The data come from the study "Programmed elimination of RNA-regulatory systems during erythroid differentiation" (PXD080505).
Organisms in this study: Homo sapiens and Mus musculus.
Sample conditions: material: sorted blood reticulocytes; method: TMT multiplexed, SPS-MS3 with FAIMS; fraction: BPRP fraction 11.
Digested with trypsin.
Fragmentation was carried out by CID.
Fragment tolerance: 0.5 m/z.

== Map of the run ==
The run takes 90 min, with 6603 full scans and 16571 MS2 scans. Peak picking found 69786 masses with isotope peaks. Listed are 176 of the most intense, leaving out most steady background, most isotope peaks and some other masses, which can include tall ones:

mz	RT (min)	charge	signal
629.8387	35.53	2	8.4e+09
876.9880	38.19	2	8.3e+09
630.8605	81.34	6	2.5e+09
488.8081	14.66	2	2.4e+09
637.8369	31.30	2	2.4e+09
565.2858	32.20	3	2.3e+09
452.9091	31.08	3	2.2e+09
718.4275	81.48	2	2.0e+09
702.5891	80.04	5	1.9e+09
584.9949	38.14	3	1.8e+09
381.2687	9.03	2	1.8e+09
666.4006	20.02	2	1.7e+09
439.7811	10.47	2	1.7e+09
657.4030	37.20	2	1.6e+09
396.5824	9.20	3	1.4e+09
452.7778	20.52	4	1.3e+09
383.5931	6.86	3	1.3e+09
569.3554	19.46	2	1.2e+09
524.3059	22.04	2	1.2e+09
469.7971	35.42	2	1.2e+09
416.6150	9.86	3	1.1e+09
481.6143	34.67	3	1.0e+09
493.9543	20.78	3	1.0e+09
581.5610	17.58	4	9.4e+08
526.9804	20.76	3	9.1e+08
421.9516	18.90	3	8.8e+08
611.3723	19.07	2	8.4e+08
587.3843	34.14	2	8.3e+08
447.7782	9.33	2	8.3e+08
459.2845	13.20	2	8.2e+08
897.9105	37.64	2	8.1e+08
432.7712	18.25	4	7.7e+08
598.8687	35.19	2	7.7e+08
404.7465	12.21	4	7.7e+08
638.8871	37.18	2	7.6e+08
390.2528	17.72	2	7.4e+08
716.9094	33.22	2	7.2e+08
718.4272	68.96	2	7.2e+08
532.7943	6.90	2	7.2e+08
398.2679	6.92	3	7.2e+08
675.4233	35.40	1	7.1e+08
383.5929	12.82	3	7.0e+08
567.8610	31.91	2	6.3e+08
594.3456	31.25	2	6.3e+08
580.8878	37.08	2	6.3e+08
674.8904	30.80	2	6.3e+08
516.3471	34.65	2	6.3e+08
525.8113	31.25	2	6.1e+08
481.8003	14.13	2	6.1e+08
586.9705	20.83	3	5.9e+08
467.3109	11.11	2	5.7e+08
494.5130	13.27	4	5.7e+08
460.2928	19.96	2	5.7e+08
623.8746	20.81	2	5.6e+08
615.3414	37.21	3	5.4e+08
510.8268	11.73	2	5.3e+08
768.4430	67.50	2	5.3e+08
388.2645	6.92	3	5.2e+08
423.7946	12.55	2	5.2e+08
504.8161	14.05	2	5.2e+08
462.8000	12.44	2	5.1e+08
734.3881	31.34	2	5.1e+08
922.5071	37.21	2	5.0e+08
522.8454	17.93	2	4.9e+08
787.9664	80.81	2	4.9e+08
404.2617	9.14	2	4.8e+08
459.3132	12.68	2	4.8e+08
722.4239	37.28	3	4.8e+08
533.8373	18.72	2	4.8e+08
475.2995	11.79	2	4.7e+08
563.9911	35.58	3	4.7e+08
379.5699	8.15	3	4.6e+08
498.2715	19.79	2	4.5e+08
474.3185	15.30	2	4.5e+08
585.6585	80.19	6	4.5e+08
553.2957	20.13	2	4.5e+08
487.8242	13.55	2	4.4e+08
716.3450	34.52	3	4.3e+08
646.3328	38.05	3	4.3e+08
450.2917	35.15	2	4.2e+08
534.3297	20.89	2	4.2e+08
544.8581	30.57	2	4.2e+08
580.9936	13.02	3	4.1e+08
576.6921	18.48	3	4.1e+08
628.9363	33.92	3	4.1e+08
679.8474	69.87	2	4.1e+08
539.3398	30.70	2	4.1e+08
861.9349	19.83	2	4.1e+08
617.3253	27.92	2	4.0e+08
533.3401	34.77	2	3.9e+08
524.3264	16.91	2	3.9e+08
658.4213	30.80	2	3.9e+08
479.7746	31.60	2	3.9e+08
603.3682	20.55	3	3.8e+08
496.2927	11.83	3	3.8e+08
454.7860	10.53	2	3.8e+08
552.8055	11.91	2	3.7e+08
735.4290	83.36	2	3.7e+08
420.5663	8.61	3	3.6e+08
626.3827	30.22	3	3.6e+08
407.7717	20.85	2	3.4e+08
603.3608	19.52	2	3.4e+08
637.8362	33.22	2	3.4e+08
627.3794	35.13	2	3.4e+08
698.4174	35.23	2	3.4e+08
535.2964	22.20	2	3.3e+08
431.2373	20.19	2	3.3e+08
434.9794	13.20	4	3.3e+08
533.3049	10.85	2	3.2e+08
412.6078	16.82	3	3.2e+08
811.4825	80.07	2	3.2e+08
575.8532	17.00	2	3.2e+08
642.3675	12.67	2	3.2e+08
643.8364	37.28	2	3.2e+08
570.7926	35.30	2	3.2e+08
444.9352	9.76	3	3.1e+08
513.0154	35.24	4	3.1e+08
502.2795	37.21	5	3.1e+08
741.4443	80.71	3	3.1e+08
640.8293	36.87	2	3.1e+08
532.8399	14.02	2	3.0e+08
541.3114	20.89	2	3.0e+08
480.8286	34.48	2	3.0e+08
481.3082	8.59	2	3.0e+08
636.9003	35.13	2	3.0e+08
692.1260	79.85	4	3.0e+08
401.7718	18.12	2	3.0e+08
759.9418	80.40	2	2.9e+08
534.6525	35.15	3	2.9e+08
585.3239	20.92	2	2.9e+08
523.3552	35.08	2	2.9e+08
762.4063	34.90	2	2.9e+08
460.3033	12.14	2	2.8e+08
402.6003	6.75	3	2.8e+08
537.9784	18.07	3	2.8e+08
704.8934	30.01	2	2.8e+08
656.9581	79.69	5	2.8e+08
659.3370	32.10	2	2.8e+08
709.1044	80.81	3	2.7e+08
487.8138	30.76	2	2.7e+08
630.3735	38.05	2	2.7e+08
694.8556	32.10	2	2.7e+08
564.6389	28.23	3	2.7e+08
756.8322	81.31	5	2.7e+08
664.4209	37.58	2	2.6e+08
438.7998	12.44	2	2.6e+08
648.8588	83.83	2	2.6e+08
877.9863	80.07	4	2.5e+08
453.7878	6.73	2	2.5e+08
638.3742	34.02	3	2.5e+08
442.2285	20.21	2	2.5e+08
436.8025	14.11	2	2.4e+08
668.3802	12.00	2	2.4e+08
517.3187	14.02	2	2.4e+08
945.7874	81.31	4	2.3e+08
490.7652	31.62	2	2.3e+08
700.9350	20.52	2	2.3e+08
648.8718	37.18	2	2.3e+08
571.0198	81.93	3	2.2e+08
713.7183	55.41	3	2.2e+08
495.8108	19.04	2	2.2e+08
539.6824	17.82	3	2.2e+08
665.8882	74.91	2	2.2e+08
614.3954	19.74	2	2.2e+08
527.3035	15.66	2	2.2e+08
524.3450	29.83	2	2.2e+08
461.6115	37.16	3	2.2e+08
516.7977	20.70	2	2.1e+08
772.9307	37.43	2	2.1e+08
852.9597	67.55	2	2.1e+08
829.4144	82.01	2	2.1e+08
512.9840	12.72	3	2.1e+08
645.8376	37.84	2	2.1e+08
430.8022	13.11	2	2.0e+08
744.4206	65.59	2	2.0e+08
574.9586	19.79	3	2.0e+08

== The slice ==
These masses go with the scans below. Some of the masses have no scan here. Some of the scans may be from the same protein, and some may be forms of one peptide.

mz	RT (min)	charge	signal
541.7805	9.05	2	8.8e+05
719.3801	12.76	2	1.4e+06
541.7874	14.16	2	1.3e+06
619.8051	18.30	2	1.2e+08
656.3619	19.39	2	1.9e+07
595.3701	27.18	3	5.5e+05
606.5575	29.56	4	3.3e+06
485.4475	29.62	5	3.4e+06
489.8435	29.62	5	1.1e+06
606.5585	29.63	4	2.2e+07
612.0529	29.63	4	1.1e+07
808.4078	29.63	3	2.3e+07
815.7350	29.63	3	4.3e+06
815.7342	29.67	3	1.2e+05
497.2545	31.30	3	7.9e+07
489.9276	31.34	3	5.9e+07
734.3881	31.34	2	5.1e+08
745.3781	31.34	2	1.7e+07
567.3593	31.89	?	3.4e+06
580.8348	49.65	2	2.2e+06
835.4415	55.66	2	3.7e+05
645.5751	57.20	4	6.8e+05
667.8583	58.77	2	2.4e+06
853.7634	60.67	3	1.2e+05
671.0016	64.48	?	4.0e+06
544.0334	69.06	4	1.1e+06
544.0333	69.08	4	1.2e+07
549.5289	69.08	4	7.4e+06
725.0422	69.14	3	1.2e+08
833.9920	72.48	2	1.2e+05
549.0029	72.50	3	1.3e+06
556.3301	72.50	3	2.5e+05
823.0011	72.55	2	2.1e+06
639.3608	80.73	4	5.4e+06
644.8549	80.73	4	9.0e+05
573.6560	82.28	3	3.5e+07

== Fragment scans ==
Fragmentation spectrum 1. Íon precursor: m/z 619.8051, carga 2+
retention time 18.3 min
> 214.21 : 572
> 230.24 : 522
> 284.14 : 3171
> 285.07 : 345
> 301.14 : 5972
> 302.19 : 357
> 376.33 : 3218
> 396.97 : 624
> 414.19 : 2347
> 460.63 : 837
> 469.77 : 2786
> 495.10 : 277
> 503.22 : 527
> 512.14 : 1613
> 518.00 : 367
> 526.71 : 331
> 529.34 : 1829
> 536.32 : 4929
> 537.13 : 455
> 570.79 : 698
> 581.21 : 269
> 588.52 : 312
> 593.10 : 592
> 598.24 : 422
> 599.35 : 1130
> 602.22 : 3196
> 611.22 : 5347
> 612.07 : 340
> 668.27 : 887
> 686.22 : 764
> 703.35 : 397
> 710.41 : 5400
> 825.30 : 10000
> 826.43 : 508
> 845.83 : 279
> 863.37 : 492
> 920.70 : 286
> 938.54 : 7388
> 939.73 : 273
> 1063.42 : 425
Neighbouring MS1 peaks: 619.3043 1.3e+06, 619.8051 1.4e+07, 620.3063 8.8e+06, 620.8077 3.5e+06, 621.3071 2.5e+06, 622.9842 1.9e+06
Best candidate: WNIDSSC[Carbamidomethyl]K[TMT6plex]
Assignment confidence: almost certain, 99%
Fragment assignments:
825.30 y5
938.54 y6
301.14 b2
710.41 y4
611.22 parent-H2O(2+)
536.32 y2
376.33 y1
284.14 b2-NH3
469.77 y6(2+)
414.19 b3
529.34 b4
512.14 b4-NH3
599.35 b5-NH3
460.63 y6-H2O(2+)
686.22 b6-NH3
826.43 y5 iso1
863.37 b7
537.13 y2 iso1
598.24 b5-H2O
703.35 b6
526.71 y7(2+)
939.73 y6 iso1

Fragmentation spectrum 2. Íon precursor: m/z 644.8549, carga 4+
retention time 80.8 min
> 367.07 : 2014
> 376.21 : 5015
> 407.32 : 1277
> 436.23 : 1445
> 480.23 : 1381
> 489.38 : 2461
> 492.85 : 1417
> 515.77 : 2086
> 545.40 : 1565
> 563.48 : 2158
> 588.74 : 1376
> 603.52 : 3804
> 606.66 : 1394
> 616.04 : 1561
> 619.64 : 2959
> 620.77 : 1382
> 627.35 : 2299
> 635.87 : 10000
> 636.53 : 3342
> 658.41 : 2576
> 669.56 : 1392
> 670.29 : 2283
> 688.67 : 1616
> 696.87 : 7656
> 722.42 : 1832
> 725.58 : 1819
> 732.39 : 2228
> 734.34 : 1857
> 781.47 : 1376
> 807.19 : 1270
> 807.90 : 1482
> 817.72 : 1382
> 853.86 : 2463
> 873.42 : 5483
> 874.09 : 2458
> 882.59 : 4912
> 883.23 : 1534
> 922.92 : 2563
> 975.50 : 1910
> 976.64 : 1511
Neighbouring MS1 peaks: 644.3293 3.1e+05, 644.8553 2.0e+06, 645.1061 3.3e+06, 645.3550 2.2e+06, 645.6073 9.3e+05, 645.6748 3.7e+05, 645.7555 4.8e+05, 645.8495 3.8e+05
Best candidate: no reliable match

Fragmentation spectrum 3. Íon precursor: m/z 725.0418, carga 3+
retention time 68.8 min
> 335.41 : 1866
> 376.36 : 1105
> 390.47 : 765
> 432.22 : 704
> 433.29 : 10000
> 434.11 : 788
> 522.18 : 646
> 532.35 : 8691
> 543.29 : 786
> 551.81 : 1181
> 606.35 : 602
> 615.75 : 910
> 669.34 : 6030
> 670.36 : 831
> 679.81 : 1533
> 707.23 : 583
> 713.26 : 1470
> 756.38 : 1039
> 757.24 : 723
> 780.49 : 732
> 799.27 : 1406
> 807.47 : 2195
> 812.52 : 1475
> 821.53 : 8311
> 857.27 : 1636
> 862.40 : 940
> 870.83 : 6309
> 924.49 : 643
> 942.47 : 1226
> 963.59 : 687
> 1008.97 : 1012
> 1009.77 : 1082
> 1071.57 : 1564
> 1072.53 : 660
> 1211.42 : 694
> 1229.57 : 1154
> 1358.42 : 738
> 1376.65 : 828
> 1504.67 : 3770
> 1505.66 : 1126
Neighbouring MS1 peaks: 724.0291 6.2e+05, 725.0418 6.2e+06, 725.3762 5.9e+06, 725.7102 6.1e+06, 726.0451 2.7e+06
Best candidate: [TMT6plex]-EYFSWEGTFQHVGK[TMT6plex]
Assignment confidence: almost certain, 99%
Fragment assignments:
433.29 y2
532.35 y3
821.53 b11(2+)
870.83 b12(2+)
669.34 b3 or y4
1504.67 b10
335.41 y4(2+) or b3(2+)
1071.57 b6
679.81 b9-H2O(2+)
812.52 b11-H2O(2+)
942.47 b5
551.81 y8(2+)
1229.57 b8
1505.66 b10 iso1
376.36 y1
756.38 b4
862.40 b12-NH3(2+) or b12-H2O(2+)
615.75 b8(2+)
1376.65 b9
434.11 y2 iso1
780.49 y5-NH3
1072.53 b6 iso1
522.18 b2
924.49 b5-H2O
606.35 b8-H2O(2+)

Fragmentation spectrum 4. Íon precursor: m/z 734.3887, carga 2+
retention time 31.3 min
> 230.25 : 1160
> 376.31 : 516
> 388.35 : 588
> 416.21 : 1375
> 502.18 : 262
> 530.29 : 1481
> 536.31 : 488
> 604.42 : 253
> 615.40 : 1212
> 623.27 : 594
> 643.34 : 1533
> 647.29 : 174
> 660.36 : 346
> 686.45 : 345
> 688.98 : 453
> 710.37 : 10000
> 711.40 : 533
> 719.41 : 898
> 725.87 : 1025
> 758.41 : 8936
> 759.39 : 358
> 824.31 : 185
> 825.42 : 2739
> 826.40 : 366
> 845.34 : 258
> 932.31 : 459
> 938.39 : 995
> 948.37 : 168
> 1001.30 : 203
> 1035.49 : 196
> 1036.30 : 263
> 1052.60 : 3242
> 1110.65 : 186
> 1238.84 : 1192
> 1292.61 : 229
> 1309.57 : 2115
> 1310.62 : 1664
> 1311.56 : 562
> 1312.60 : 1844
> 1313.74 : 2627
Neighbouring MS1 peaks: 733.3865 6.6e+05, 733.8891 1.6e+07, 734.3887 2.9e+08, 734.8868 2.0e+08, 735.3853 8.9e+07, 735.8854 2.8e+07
Against scan 1, this peptide measures about 229.17 Da heavier. Shared peaks include scan 1's y1, y2, y4, y5 and y6. Moved by the same mass: that scan's b2 to 530.29, b3 to 643.34, b4 to 758.41.
Best candidate: [TMT6plex]-WNIDSSC[Carbamidomethyl]K[TMT6plex]
Assignment confidence: almost certain, 99%
Fragment assignments:
710.37 y4
758.41 b4
1052.60 y7
825.42 y5
643.34 b3
530.29 b2
416.21 b1
615.40 a3
938.39 y6
623.27 y3
388.35 a1
711.40 y4 iso1
376.31 y1
536.31 y2
826.40 y5 iso1
759.39 b4 iso1
502.18 a2
845.34 b5
1035.49 y7-NH3

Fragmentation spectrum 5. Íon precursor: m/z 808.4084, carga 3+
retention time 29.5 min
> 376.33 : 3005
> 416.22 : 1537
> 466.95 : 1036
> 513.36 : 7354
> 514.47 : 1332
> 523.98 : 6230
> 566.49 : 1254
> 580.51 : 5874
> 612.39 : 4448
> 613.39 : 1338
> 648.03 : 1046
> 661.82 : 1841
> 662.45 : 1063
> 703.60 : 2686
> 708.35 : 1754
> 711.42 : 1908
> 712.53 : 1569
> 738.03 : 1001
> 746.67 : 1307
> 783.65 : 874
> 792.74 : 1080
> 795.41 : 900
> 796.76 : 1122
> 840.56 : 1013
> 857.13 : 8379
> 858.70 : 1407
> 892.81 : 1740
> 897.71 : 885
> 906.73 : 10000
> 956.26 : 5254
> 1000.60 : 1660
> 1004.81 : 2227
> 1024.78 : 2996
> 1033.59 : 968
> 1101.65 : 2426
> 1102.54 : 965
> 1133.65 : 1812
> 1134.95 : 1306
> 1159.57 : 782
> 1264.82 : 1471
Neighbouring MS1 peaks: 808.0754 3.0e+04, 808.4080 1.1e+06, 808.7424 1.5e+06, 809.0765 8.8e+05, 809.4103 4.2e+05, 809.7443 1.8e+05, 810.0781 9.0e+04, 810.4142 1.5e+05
Best candidate: [TMT6plex]-ADYESHNLYTC[Carbamidomethyl]EVVHK[TMT6plex]
Assignment confidence: almost certain, 99%
Fragment assignments:
906.73 b13(2+)
857.13 b12(2+)
513.36 y2
523.98 b7(2+)
580.51 b8(2+)
956.26 b14(2+)
612.39 y3
376.33 y1
1024.78 b15(2+)
703.60 b10-H2O(2+)
1101.65 y7
1004.81 y14(2+)
711.42 y4
661.82 b9(2+)
708.35 b4
1000.60 y6
416.22 b2
1264.82 y8
858.70 y12(2+)
613.39 y3 iso1
514.47 y2 iso1
746.67 y10(2+)
792.74 b11(2+)
466.95 b6(2+)
840.56 y5
1102.54 y7 iso1
795.41 b5
1159.57 b8

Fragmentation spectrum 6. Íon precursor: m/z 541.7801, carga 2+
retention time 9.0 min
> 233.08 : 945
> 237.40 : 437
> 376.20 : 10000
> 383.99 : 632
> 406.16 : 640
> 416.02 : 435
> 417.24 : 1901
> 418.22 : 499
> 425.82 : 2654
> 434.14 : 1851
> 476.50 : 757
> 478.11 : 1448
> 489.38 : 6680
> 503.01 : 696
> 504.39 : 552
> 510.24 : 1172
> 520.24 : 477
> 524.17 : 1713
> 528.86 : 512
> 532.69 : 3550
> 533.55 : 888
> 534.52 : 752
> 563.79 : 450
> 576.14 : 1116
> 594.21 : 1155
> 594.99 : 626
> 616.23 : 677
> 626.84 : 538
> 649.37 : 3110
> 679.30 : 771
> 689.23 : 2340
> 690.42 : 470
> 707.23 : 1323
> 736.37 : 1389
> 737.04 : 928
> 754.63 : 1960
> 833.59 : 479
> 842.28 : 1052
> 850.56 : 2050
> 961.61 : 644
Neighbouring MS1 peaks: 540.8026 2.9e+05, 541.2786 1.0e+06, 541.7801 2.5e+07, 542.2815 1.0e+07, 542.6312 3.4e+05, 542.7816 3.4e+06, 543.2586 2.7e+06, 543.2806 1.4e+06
Best candidate: MTNSC[Carbamidomethyl]LK[TMT6plex]
Assignment confidence: almost certain, 99%
Fragment assignments:
376.20 y1
489.38 y2
532.69 parent-H2O(2+)
649.37 y3
425.82 y5(2+)
689.23 b6-H2O
850.56 y5
434.14 b4
736.37 y4
707.23 b6
594.21 b5
576.14 b5-H2O
233.08 b2
679.30 a6
406.16 a4
690.42 b6-H2O iso1
416.02 b4-H2O

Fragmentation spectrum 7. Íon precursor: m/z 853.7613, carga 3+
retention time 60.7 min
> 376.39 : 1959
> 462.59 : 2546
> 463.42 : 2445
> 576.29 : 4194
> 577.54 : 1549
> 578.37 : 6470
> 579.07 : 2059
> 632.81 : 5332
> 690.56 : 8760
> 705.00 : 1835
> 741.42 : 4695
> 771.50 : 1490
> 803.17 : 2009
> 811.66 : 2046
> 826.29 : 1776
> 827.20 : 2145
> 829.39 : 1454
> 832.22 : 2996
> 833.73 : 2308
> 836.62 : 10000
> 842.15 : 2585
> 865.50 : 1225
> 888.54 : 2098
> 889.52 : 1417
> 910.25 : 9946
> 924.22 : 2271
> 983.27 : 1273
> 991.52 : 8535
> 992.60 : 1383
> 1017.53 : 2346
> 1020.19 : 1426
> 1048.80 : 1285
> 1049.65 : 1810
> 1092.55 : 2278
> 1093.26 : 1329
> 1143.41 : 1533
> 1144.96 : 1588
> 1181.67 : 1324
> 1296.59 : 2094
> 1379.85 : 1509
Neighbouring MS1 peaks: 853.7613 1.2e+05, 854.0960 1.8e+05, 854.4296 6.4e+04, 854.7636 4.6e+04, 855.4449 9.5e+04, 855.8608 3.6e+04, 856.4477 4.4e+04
Best candidate: [TMT6plex]-LTHDVELNLDYEM[Oxidation]YN[Deamidated]SK[TMT6plex]
Assignment confidence: almost certain, 98%
Fragment assignments:
836.62 b12(2+)
910.25 b13(2+)
690.56 b10(2+)
991.52 b14(2+)
578.37 y3
632.81 b9(2+)
741.42 y4
576.29 b8(2+)
1017.53 y6
1092.55 b16(2+)
888.54 y5
376.39 y1
705.00 y9(2+)
1379.85 b10
889.52 y5 iso1

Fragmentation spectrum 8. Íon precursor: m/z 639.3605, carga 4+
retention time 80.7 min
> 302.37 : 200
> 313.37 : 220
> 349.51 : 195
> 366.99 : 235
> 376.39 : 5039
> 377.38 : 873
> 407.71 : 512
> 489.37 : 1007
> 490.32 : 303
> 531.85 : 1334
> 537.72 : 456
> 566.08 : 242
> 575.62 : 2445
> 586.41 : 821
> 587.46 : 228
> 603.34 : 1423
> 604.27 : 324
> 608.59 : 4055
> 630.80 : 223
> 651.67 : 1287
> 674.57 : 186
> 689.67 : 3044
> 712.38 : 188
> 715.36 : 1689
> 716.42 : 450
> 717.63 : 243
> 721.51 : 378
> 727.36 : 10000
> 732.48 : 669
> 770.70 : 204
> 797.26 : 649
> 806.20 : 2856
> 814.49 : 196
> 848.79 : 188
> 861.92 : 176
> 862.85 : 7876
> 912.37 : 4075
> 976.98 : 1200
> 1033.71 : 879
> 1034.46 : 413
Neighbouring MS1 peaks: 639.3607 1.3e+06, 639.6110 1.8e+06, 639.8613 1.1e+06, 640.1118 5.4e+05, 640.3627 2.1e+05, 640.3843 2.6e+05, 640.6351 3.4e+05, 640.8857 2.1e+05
Best candidate: [TMT6plex]-HIFWGSGSHTLSALVENLK[TMT6plex]
Assignment confidence: almost certain, 99%
Fragment assignments:
862.85 b14(2+)
376.39 y1
912.37 b15(2+)
608.59 y9(2+)
689.67 b17(3+)
806.20 b13(2+)
575.62 b14(3+) or y15-H2O(3+)
715.36 y4-NH3
603.34 y3
531.85 b13-H2O(3+)
651.67 b16(3+)
976.98 b16(2+)
489.37 y2
1033.71 b17(2+)
377.38 y1 iso1
586.41 y3-NH3
732.48 y4
716.42 y4-NH3 iso1
604.27 y3 iso1
490.32 y2 iso1
587.46 y3-NH3 iso1
770.70 b12(2+)

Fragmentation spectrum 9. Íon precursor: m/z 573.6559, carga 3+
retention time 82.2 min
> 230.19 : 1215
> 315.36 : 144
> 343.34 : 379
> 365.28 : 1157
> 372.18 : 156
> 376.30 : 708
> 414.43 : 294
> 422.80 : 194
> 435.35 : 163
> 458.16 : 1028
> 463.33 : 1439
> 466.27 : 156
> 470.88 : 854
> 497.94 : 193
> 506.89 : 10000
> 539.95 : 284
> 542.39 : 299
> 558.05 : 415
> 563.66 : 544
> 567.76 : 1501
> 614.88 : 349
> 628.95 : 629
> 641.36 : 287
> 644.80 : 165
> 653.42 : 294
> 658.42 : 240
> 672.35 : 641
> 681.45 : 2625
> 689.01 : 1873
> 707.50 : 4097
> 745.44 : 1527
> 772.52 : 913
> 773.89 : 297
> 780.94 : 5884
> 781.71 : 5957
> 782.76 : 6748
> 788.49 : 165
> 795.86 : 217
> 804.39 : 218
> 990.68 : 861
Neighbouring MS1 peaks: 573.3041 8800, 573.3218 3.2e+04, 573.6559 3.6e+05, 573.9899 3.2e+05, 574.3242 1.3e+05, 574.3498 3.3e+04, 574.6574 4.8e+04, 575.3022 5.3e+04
Best candidate: [TMT6plex]-LAQVFSDMISK[TMT6plex] with a sodium ion in place of a proton (+21.982 Da) (unlocalised)
Assignment confidence: highly likely, 90%
Fragment assignments:
506.89 b7(2+)
707.50 y4
689.01 y10(2+)
567.76 parent-H2O(3+)
463.33 y2
376.30 y1
672.35 b10(2+)
628.95 b9(2+)
343.34 b1
542.39 b3
653.42 y9(2+)
641.36 b4
539.95 y7(2+)
788.49 b5

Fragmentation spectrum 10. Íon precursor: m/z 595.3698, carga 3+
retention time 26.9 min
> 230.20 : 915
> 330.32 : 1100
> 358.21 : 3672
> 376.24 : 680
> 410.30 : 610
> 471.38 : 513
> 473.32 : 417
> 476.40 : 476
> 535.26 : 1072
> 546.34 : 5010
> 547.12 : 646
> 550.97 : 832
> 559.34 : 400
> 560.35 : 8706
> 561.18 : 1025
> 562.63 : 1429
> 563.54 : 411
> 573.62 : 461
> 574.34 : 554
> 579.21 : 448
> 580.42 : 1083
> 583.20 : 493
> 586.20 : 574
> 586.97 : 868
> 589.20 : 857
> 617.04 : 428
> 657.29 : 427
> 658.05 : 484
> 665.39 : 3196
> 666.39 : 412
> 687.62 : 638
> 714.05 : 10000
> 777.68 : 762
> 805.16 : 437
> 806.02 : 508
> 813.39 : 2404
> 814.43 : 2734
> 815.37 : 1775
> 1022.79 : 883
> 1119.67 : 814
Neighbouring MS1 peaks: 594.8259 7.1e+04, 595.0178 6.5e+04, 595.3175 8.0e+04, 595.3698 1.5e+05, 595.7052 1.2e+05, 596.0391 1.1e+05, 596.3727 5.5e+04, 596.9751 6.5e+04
Best candidate: [TMT6plex]-QPPIPPPK[TMT6plex]PAQR
Assignment confidence: almost certain, 99%
Fragment assignments:
714.05 y11(2+)
560.35 y8(2+)
358.21 b1
665.39 b4 or y10(2+)
330.32 a1
535.26 b3-NH3
1022.79 y7
1119.67 y8
471.38 y4
476.40 y11(3+)
617.04 y9(2+)

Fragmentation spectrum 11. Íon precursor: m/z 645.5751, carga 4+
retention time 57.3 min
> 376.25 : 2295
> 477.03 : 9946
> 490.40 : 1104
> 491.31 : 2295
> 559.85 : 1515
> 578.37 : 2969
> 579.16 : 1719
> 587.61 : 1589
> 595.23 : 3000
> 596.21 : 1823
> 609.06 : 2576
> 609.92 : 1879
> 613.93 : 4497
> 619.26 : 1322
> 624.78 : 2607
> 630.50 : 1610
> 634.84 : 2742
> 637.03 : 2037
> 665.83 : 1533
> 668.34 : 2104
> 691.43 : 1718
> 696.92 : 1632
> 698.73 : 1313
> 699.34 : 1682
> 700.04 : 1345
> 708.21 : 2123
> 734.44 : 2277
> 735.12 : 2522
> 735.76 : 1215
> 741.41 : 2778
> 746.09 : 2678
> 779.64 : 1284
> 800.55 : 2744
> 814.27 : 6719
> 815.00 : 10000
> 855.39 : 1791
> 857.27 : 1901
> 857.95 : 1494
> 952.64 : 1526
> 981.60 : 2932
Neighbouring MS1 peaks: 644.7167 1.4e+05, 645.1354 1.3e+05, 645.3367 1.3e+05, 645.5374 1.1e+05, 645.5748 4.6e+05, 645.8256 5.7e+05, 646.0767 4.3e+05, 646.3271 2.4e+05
Best candidate: [TMT6plex]-SFMISADMAHAVHPNYSDK[TMT6plex]
Assignment confidence: almost certain, 99%
Fragment assignments:
477.03 y6(2+)
814.27 b13(2+)
613.93 b15(3+)
595.23 b3
578.37 y3
981.60 b7
741.41 y4
746.09 b12(2+)
376.25 y1
491.31 y2
734.44 y11(2+)
855.39 y5
699.34 y10(2+)
630.50 y9(2+)

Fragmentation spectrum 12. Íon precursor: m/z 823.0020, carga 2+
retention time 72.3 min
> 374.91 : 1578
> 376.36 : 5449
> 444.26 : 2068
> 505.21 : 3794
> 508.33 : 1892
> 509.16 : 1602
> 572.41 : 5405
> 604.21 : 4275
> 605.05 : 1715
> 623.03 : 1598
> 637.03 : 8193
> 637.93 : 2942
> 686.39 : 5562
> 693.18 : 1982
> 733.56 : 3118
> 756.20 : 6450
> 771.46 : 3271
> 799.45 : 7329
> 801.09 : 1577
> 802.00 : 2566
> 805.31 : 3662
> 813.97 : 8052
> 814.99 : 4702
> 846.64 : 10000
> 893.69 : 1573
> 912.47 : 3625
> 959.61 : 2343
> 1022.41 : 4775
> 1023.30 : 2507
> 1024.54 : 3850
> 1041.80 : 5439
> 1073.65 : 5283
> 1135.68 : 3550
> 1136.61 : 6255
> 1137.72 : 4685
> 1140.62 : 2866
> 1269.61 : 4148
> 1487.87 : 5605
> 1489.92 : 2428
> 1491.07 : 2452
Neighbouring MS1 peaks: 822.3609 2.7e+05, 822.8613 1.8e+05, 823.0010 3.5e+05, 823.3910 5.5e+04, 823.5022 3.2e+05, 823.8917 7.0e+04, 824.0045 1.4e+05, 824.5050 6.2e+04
Best candidate: [TMT6plex]-TLQNILEVEK[TMT6plex]
Assignment confidence: almost certain, 99%
Fragment assignments:
846.64 y5
813.97 parent-H2O(2+)
799.45 b5
686.39 b4
376.36 y1
1041.80 b7
572.41 b3
1073.65 y7
604.21 y3
1269.61 b9
505.21 y2
912.47 b6
733.56 y4
1140.62 b8
959.61 y6
444.26 b2
605.05 y3 iso1

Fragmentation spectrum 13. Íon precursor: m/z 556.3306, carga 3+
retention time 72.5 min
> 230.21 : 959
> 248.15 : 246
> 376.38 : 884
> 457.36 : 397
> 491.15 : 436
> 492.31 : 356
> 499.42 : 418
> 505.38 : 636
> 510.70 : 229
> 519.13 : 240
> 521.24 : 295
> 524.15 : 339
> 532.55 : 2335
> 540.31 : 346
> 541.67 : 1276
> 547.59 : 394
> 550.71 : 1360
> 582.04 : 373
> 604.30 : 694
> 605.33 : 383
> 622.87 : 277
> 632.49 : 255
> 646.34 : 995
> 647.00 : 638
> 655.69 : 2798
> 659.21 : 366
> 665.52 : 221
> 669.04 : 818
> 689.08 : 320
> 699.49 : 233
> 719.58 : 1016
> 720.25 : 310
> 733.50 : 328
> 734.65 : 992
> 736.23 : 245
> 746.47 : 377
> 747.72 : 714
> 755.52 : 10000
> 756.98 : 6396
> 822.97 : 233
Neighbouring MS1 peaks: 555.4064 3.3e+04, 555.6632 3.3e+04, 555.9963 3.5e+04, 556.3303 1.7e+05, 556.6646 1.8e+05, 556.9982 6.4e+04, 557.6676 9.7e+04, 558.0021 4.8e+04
Relative to scan 12, this peptide measures about 21.98 Da heavier. Shared peaks include that scan's y1 and y2. Shifted by that mass: scan 12's y4 to 755.52.
Best candidate: [TMT6plex]-TLQNILEVEK[TMT6plex] with a sodium ion in place of a proton (+21.982 Da) (unlocalised)
Assignment confidence: highly likely, 90%
Fragment assignments:
755.52 y4
532.55 b7(2+)
550.71 parent-H2O(3+)
646.34 b9(2+)
376.38 y1
669.04 y9(2+)
505.38 y2
582.04 b8(2+)

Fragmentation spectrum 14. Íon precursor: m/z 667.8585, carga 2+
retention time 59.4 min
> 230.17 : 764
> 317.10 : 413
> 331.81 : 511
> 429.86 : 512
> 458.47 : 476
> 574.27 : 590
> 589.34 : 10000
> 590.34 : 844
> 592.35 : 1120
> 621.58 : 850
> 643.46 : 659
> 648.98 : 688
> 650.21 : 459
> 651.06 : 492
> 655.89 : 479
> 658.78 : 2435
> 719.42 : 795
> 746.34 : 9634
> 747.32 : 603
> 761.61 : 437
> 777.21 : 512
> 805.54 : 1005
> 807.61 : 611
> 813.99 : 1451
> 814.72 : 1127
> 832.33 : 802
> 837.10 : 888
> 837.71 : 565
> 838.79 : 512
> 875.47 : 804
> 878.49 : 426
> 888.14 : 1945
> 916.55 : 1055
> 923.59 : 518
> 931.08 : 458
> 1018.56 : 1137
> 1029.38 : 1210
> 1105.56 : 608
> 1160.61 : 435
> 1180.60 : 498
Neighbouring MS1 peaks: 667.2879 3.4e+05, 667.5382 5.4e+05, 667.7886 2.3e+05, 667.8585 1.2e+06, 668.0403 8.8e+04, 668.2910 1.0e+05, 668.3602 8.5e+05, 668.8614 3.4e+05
Best candidate: [TMT6plex]-SWAGDIGLMR
Assignment confidence: almost certain, 99%
Fragment assignments:
589.34 y5
746.34 b5
658.78 parent-H2O(2+)
1029.38 b8
1018.56 y9
916.55 b7
590.34 y5 iso1
832.33 y8
747.32 b5 iso1
574.27 b3
1160.61 b9
317.10 b1

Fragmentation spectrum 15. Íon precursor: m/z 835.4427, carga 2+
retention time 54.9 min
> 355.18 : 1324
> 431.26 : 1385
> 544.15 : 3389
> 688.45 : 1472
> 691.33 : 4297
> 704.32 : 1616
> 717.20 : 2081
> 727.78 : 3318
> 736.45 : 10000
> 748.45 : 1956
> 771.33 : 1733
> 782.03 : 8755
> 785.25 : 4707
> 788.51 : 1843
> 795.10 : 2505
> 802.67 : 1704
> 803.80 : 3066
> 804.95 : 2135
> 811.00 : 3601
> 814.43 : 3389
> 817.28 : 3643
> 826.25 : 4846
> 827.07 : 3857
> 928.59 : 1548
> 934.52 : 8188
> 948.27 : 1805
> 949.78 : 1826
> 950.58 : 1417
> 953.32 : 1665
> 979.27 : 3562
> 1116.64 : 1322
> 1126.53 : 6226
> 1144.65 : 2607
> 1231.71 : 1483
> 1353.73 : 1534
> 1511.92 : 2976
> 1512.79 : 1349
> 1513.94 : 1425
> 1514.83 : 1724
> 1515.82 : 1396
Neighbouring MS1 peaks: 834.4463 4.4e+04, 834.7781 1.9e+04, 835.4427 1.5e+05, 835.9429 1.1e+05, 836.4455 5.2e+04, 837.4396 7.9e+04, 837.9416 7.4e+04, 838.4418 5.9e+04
Best candidate: [TMT6plex]-SNLFGGEPLSYTR
Assignment confidence: almost certain, 99%
Fragment assignments:
736.45 y6
934.52 b7
1126.53 y10
826.25 parent-H2O(2+)
691.33 b4
979.27 y9
544.15 b3
1144.65 b9
748.45 b5
788.51 b6-NH3
1353.73 y12
1231.71 b10
431.26 b2
1116.64 a9

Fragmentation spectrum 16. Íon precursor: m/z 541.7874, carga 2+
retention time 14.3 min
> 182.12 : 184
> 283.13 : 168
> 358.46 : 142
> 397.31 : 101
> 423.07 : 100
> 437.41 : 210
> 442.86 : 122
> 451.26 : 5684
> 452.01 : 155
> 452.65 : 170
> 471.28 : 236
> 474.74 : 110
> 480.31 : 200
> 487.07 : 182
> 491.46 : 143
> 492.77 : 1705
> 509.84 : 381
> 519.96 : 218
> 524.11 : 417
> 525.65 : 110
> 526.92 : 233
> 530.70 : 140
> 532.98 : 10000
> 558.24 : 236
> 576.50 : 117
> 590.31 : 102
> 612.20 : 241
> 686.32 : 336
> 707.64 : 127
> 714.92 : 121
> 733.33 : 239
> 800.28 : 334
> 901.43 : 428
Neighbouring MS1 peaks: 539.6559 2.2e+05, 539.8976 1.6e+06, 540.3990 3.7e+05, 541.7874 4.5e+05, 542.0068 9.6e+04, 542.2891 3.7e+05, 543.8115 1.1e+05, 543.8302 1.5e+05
Best candidate: [TMT6plex]-QLSQNTY
Assignment confidence: highly likely, 85%
Also possible: other - less likely, 15%
Fragment assignments:
532.98 parent-H2O(2+)
901.43 b6
686.32 b4
800.28 b5
612.20 y5
558.24 b3
471.28 b2

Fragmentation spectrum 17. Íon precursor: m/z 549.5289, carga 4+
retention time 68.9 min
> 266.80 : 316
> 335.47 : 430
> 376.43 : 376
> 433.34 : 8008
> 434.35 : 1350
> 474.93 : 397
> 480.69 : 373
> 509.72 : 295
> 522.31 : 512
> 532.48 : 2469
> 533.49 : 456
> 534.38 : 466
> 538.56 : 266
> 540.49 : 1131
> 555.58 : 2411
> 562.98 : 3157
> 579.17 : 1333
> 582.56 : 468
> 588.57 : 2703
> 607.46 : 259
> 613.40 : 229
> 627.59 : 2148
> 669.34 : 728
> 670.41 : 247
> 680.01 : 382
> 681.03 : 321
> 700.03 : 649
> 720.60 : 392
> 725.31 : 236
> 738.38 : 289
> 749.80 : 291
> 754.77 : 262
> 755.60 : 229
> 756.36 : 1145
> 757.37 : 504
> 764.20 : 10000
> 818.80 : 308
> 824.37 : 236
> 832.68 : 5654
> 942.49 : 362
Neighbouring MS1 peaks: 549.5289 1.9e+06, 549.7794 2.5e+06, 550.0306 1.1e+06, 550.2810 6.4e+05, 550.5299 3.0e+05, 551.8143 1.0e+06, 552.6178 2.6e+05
Best candidate: none found

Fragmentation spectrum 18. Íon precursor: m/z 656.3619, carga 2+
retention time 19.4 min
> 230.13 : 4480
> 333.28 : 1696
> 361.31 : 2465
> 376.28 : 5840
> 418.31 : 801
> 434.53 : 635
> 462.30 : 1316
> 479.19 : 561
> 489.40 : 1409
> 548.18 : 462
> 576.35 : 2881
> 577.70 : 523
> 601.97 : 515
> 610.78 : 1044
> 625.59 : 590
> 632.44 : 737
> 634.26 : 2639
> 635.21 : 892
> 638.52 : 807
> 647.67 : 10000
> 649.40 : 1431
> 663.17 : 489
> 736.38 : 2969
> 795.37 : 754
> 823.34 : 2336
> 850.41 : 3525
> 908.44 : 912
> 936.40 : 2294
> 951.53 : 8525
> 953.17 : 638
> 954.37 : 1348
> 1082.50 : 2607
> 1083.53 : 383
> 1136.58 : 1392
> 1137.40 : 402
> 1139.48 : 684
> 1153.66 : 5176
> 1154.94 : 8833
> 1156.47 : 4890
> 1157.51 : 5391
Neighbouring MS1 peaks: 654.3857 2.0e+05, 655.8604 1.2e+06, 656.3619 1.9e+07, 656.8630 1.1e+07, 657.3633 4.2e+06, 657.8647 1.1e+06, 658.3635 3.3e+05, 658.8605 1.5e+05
Against scan 6, the neutral mass is about 229.16 Da heavier. Recurring here: that scan's y1, y2, y3, y4 and y5. Shifted by that mass: scan 6's b2 to 462.30, b5 to 823.34, b6 to 936.40.
Best candidate: [TMT6plex]-MTNSC[Carbamidomethyl]LK[TMT6plex]
Assignment confidence: almost certain, 99%
Fragment assignments:
647.67 parent-H2O(2+)
951.53 y6
376.28 y1
850.41 y5
736.38 y4
576.35 b3
361.31 b1
823.34 b5
936.40 b6
333.28 a1
649.40 y3
489.40 y2
462.30 b2
908.44 a6
795.37 a5
632.44 y3-NH3
548.18 a3

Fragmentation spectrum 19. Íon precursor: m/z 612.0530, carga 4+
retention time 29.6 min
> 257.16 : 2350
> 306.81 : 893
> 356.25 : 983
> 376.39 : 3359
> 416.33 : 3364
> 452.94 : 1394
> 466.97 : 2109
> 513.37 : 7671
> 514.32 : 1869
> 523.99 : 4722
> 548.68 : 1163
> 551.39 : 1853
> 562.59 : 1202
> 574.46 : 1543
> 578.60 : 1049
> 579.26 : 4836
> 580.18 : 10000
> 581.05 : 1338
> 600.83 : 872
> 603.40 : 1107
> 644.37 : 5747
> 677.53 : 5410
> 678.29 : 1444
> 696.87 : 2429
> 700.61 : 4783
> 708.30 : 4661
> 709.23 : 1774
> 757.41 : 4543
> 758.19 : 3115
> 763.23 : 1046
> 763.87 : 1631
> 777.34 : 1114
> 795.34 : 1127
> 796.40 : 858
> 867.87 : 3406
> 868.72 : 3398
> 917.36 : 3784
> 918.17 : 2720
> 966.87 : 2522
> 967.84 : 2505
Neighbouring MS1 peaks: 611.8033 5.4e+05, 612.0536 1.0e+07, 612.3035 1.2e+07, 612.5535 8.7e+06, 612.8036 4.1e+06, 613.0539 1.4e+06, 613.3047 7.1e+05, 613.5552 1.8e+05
Compared with scan 5, the neutral mass is about 21.98 Da heavier. Shared peaks include scan 5's b2, b4, b5, b6(2+), b7(2+), y1 and y2. Shifted by that mass, divided by the ion's charge: scan 5's b12(2+) to 867.87, b13(2+) to 917.36, b14(2+) to 966.87, y10(2+) to 757.41.
Best candidate: [TMT6plex]-ADYESHNLYTC[Carbamidomethyl]EVVHK[TMT6plex] with a sodium ion in place of a proton (+21.982 Da); the site is not settled
Assignment confidence: highly likely, 90%
Fragment assignments:
580.18 b8(2+) or y12(3+)
513.37 y2
677.53 y14(3+)
579.26 b3
700.61 y9(2+)
523.99 b7(2+)
708.30 b4
757.41 y10(2+)
917.36 b13(2+)
867.87 b12(2+)
416.33 b2
376.39 y1
966.87 b14(2+)
257.16 y2(2+)
466.97 b6(2+)
514.32 y2 iso1
551.39 a3 or y11(3+)
709.23 b4 iso1
562.59 y7(2+)
795.34 b5
777.34 b5-H2O
356.25 y4(2+)
306.81 y3(2+)

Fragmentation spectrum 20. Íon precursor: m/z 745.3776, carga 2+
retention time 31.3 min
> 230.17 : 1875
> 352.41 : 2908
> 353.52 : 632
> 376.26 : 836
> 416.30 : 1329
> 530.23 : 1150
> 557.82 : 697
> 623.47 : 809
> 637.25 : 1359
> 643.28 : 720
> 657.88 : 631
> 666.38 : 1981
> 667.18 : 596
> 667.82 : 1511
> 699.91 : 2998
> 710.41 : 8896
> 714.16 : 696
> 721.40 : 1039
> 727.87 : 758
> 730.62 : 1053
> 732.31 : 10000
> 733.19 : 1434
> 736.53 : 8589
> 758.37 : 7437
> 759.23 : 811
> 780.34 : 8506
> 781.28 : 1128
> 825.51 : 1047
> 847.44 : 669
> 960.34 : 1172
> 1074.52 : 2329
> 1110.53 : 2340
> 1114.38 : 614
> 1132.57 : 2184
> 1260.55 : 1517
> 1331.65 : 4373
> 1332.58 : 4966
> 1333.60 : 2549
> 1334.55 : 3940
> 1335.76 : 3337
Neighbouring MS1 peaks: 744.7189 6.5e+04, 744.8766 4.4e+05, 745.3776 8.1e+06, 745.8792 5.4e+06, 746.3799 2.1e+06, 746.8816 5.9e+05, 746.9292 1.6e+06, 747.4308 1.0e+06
Relative to scan 4, the neutral mass is about 21.98 Da heavier. Recurring here: that scan's b1, b2, b3, y1, y3 and y4. Moved by the same mass: that scan's b4 to 780.34, y5 to 847.44, y6 to 960.34, y7 to 1074.52.
Best candidate: [TMT6plex]-WNIDSSC[Carbamidomethyl]K[TMT6plex] and a sodium ion in place of a proton (+21.982 Da), position not fixed by the fragments
Assignment confidence: highly likely, 90%
Fragment assignments:
710.41 y4
736.53 parent-H2O(2+)
780.34 b4
1074.52 y7
416.30 b1
960.34 y6
530.23 b2
781.28 b4 iso1
376.26 y1
623.47 y3
643.28 b3
847.44 y5
1114.38 b7

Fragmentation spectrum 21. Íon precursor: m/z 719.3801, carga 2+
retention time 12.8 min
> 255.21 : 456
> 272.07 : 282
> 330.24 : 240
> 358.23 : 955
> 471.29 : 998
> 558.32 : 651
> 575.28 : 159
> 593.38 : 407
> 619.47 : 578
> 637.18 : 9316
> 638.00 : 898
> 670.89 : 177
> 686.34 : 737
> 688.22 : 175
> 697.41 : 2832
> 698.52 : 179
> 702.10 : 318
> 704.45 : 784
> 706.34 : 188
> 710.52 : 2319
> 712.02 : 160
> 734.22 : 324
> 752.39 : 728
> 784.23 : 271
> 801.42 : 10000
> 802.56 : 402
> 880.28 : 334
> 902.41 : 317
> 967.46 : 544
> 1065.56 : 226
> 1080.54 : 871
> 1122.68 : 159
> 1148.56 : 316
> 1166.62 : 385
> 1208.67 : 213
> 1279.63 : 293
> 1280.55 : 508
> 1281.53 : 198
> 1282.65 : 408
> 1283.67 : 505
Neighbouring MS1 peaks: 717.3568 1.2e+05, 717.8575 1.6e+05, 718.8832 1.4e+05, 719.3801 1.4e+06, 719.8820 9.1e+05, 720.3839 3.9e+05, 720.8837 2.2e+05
Compared with scan 16, the neutral mass is about 355.19 Da heavier. Recurring here: scan 16's b2, b3 and b4. Moved by the same mass: scan 16's y5 to 967.46 (y8 here).
Best candidate: [TMT6plex]-QLSQN[Deamidated]TYTPR
Assignment confidence: almost certain, 99%
Fragment assignments:
801.42 b5
637.18 y5
710.52 parent-H2O(2+)
471.29 b2
358.23 b1
638.00 y5 iso1
1080.54 y9
686.34 b4
752.39 y6
558.32 b3
967.46 y8
255.21 y2-NH3
802.56 b5 iso1
1166.62 b8
880.28 y7
902.41 b6
1148.56 b8-H2O
272.07 y2
330.24 a1
1065.56 b7

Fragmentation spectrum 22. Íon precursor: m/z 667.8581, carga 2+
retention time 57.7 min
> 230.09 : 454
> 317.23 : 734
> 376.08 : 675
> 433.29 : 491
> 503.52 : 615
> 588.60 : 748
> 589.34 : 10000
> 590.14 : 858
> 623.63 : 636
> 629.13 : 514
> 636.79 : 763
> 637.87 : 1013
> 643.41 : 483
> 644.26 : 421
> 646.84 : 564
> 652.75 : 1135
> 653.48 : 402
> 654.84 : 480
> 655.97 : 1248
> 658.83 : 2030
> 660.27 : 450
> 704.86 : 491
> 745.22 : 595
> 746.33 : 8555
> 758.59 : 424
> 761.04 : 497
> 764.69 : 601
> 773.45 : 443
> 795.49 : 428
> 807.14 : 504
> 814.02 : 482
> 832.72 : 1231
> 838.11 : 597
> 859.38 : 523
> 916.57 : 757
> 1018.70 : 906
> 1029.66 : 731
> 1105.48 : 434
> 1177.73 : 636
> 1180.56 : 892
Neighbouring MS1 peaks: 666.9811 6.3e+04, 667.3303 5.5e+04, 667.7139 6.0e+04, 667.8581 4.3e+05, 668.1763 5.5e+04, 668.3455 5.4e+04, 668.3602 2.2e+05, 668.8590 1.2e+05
The same precursor as scan 14, but 2 min earlier. The peaks in common include scan 14's b1, b5, b7, b8, y5, y8 and y9.
Best candidate: [TMT6plex]-SWAGDIGLMR
Assignment confidence: almost certain, 99%
Fragment assignments:
589.34 y5
746.33 b5
658.83 parent-H2O(2+)
832.72 y8
1018.70 y9
590.14 y5 iso1
916.57 b7
317.23 b1
1029.66 b8
503.52 b2
859.38 b6

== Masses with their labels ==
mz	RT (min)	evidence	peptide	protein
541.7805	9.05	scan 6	MTNSC[Carbamidomethyl]LK[TMT6plex]	Slfn14
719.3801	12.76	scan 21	[TMT6plex]-QLSQN[Deamidated]TYTPR	Tfrc
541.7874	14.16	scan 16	[TMT6plex]-QLSQNTY	Tfrc
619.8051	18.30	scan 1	WNIDSSC[Carbamidomethyl]K[TMT6plex]	Tfrc
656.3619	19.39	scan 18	[TMT6plex]-MTNSC[Carbamidomethyl]LK[TMT6plex]	Slfn14
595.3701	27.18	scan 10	[TMT6plex]-QPPIPPPK[TMT6plex]PAQR	Phactr4
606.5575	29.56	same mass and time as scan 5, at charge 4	[TMT6plex]-ADYESHNLYTC[Carbamidomethyl]EVVHK[TMT6plex]	-
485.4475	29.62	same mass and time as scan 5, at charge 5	[TMT6plex]-ADYESHNLYTC[Carbamidomethyl]EVVHK[TMT6plex]	-
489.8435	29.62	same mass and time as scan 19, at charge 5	[TMT6plex]-ADYESHNLYTC[Carbamidomethyl]EVVHK[TMT6plex] + a sodium ion in place of a proton (+21.982 Da) (site open)	-
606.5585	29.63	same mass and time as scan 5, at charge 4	[TMT6plex]-ADYESHNLYTC[Carbamidomethyl]EVVHK[TMT6plex]	-
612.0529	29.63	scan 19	[TMT6plex]-ADYESHNLYTC[Carbamidomethyl]EVVHK[TMT6plex] with a sodium ion in place of a proton (+21.982 Da); the site is not settled	-
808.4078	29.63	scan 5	[TMT6plex]-ADYESHNLYTC[Carbamidomethyl]EVVHK[TMT6plex]	-
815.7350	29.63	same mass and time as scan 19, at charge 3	[TMT6plex]-ADYESHNLYTC[Carbamidomethyl]EVVHK[TMT6plex] plus a sodium ion in place of a proton (+21.982 Da), site not determined	-
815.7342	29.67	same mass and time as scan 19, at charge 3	[TMT6plex]-ADYESHNLYTC[Carbamidomethyl]EVVHK[TMT6plex], carrying a sodium ion in place of a proton (+21.982 Da) at an undetermined site	-
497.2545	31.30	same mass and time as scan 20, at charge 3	[TMT6plex]-WNIDSSC[Carbamidomethyl]K[TMT6plex], carrying a sodium ion in place of a proton (+21.982 Da) at an undetermined site	Tfrc
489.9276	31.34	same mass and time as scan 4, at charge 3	[TMT6plex]-WNIDSSC[Carbamidomethyl]K[TMT6plex]	Tfrc
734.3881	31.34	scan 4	[TMT6plex]-WNIDSSC[Carbamidomethyl]K[TMT6plex]	Tfrc
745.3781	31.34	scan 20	[TMT6plex]-WNIDSSC[Carbamidomethyl]K[TMT6plex] with a sodium ion in place of a proton (+21.982 Da) (unlocalised)	Tfrc
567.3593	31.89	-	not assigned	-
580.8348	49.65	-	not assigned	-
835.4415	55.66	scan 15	[TMT6plex]-SNLFGGEPLSYTR	Tfrc
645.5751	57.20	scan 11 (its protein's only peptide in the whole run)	[TMT6plex]-SFMISADMAHAVHPNYSDK[TMT6plex]	Dnpep (rests on one peptide)
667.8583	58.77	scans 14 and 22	[TMT6plex]-SWAGDIGLMR	Slfn14
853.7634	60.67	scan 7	[TMT6plex]-LTHDVELNLDYEM[Oxidation]YN[Deamidated]SK[TMT6plex]	Tfrc
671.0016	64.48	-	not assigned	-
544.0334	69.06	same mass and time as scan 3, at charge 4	[TMT6plex]-EYFSWEGTFQHVGK[TMT6plex]	Eef1g
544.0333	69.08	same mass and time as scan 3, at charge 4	[TMT6plex]-EYFSWEGTFQHVGK[TMT6plex]	Eef1g
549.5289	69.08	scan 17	not assigned	-
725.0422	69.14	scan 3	[TMT6plex]-EYFSWEGTFQHVGK[TMT6plex]	Eef1g
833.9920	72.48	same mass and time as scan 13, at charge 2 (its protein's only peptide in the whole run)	[TMT6plex]-TLQNILEVEK[TMT6plex] plus a sodium ion in place of a proton (+21.982 Da), site not determined	Gltp (rests on one peptide)
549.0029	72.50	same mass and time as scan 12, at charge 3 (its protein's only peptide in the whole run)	[TMT6plex]-TLQNILEVEK[TMT6plex]	Gltp (rests on one peptide)
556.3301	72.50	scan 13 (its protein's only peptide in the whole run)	[TMT6plex]-TLQNILEVEK[TMT6plex], carrying a sodium ion in place of a proton (+21.982 Da) at an undetermined site	Gltp (rests on one peptide)
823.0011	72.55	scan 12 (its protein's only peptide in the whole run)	[TMT6plex]-TLQNILEVEK[TMT6plex]	Gltp (rests on one peptide)
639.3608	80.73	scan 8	[TMT6plex]-HIFWGSGSHTLSALVENLK[TMT6plex]	Tfrc
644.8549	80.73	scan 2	not assigned	-
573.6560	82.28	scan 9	[TMT6plex]-LAQVFSDMISK[TMT6plex] and a sodium ion in place of a proton (+21.982 Da), position not fixed by the fragments	Tfrc

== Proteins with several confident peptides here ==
- Scans 1, 4, 7, 8, 9, 15, 16, 20 and 21: 7 peptides of Transferrin receptor protein 1 (Tfrc, Q62351). These scans cover residues 10-22, 148-157, 359-366, 432-442, 604-620 and 702-720 of its 763 residues.
- Scans 6, 14, 18 and 22: 2 peptides of Protein SLFN14 (Slfn14, V9GXG1). These scans cover residues 23-29 and 432-441 of its 899 residues.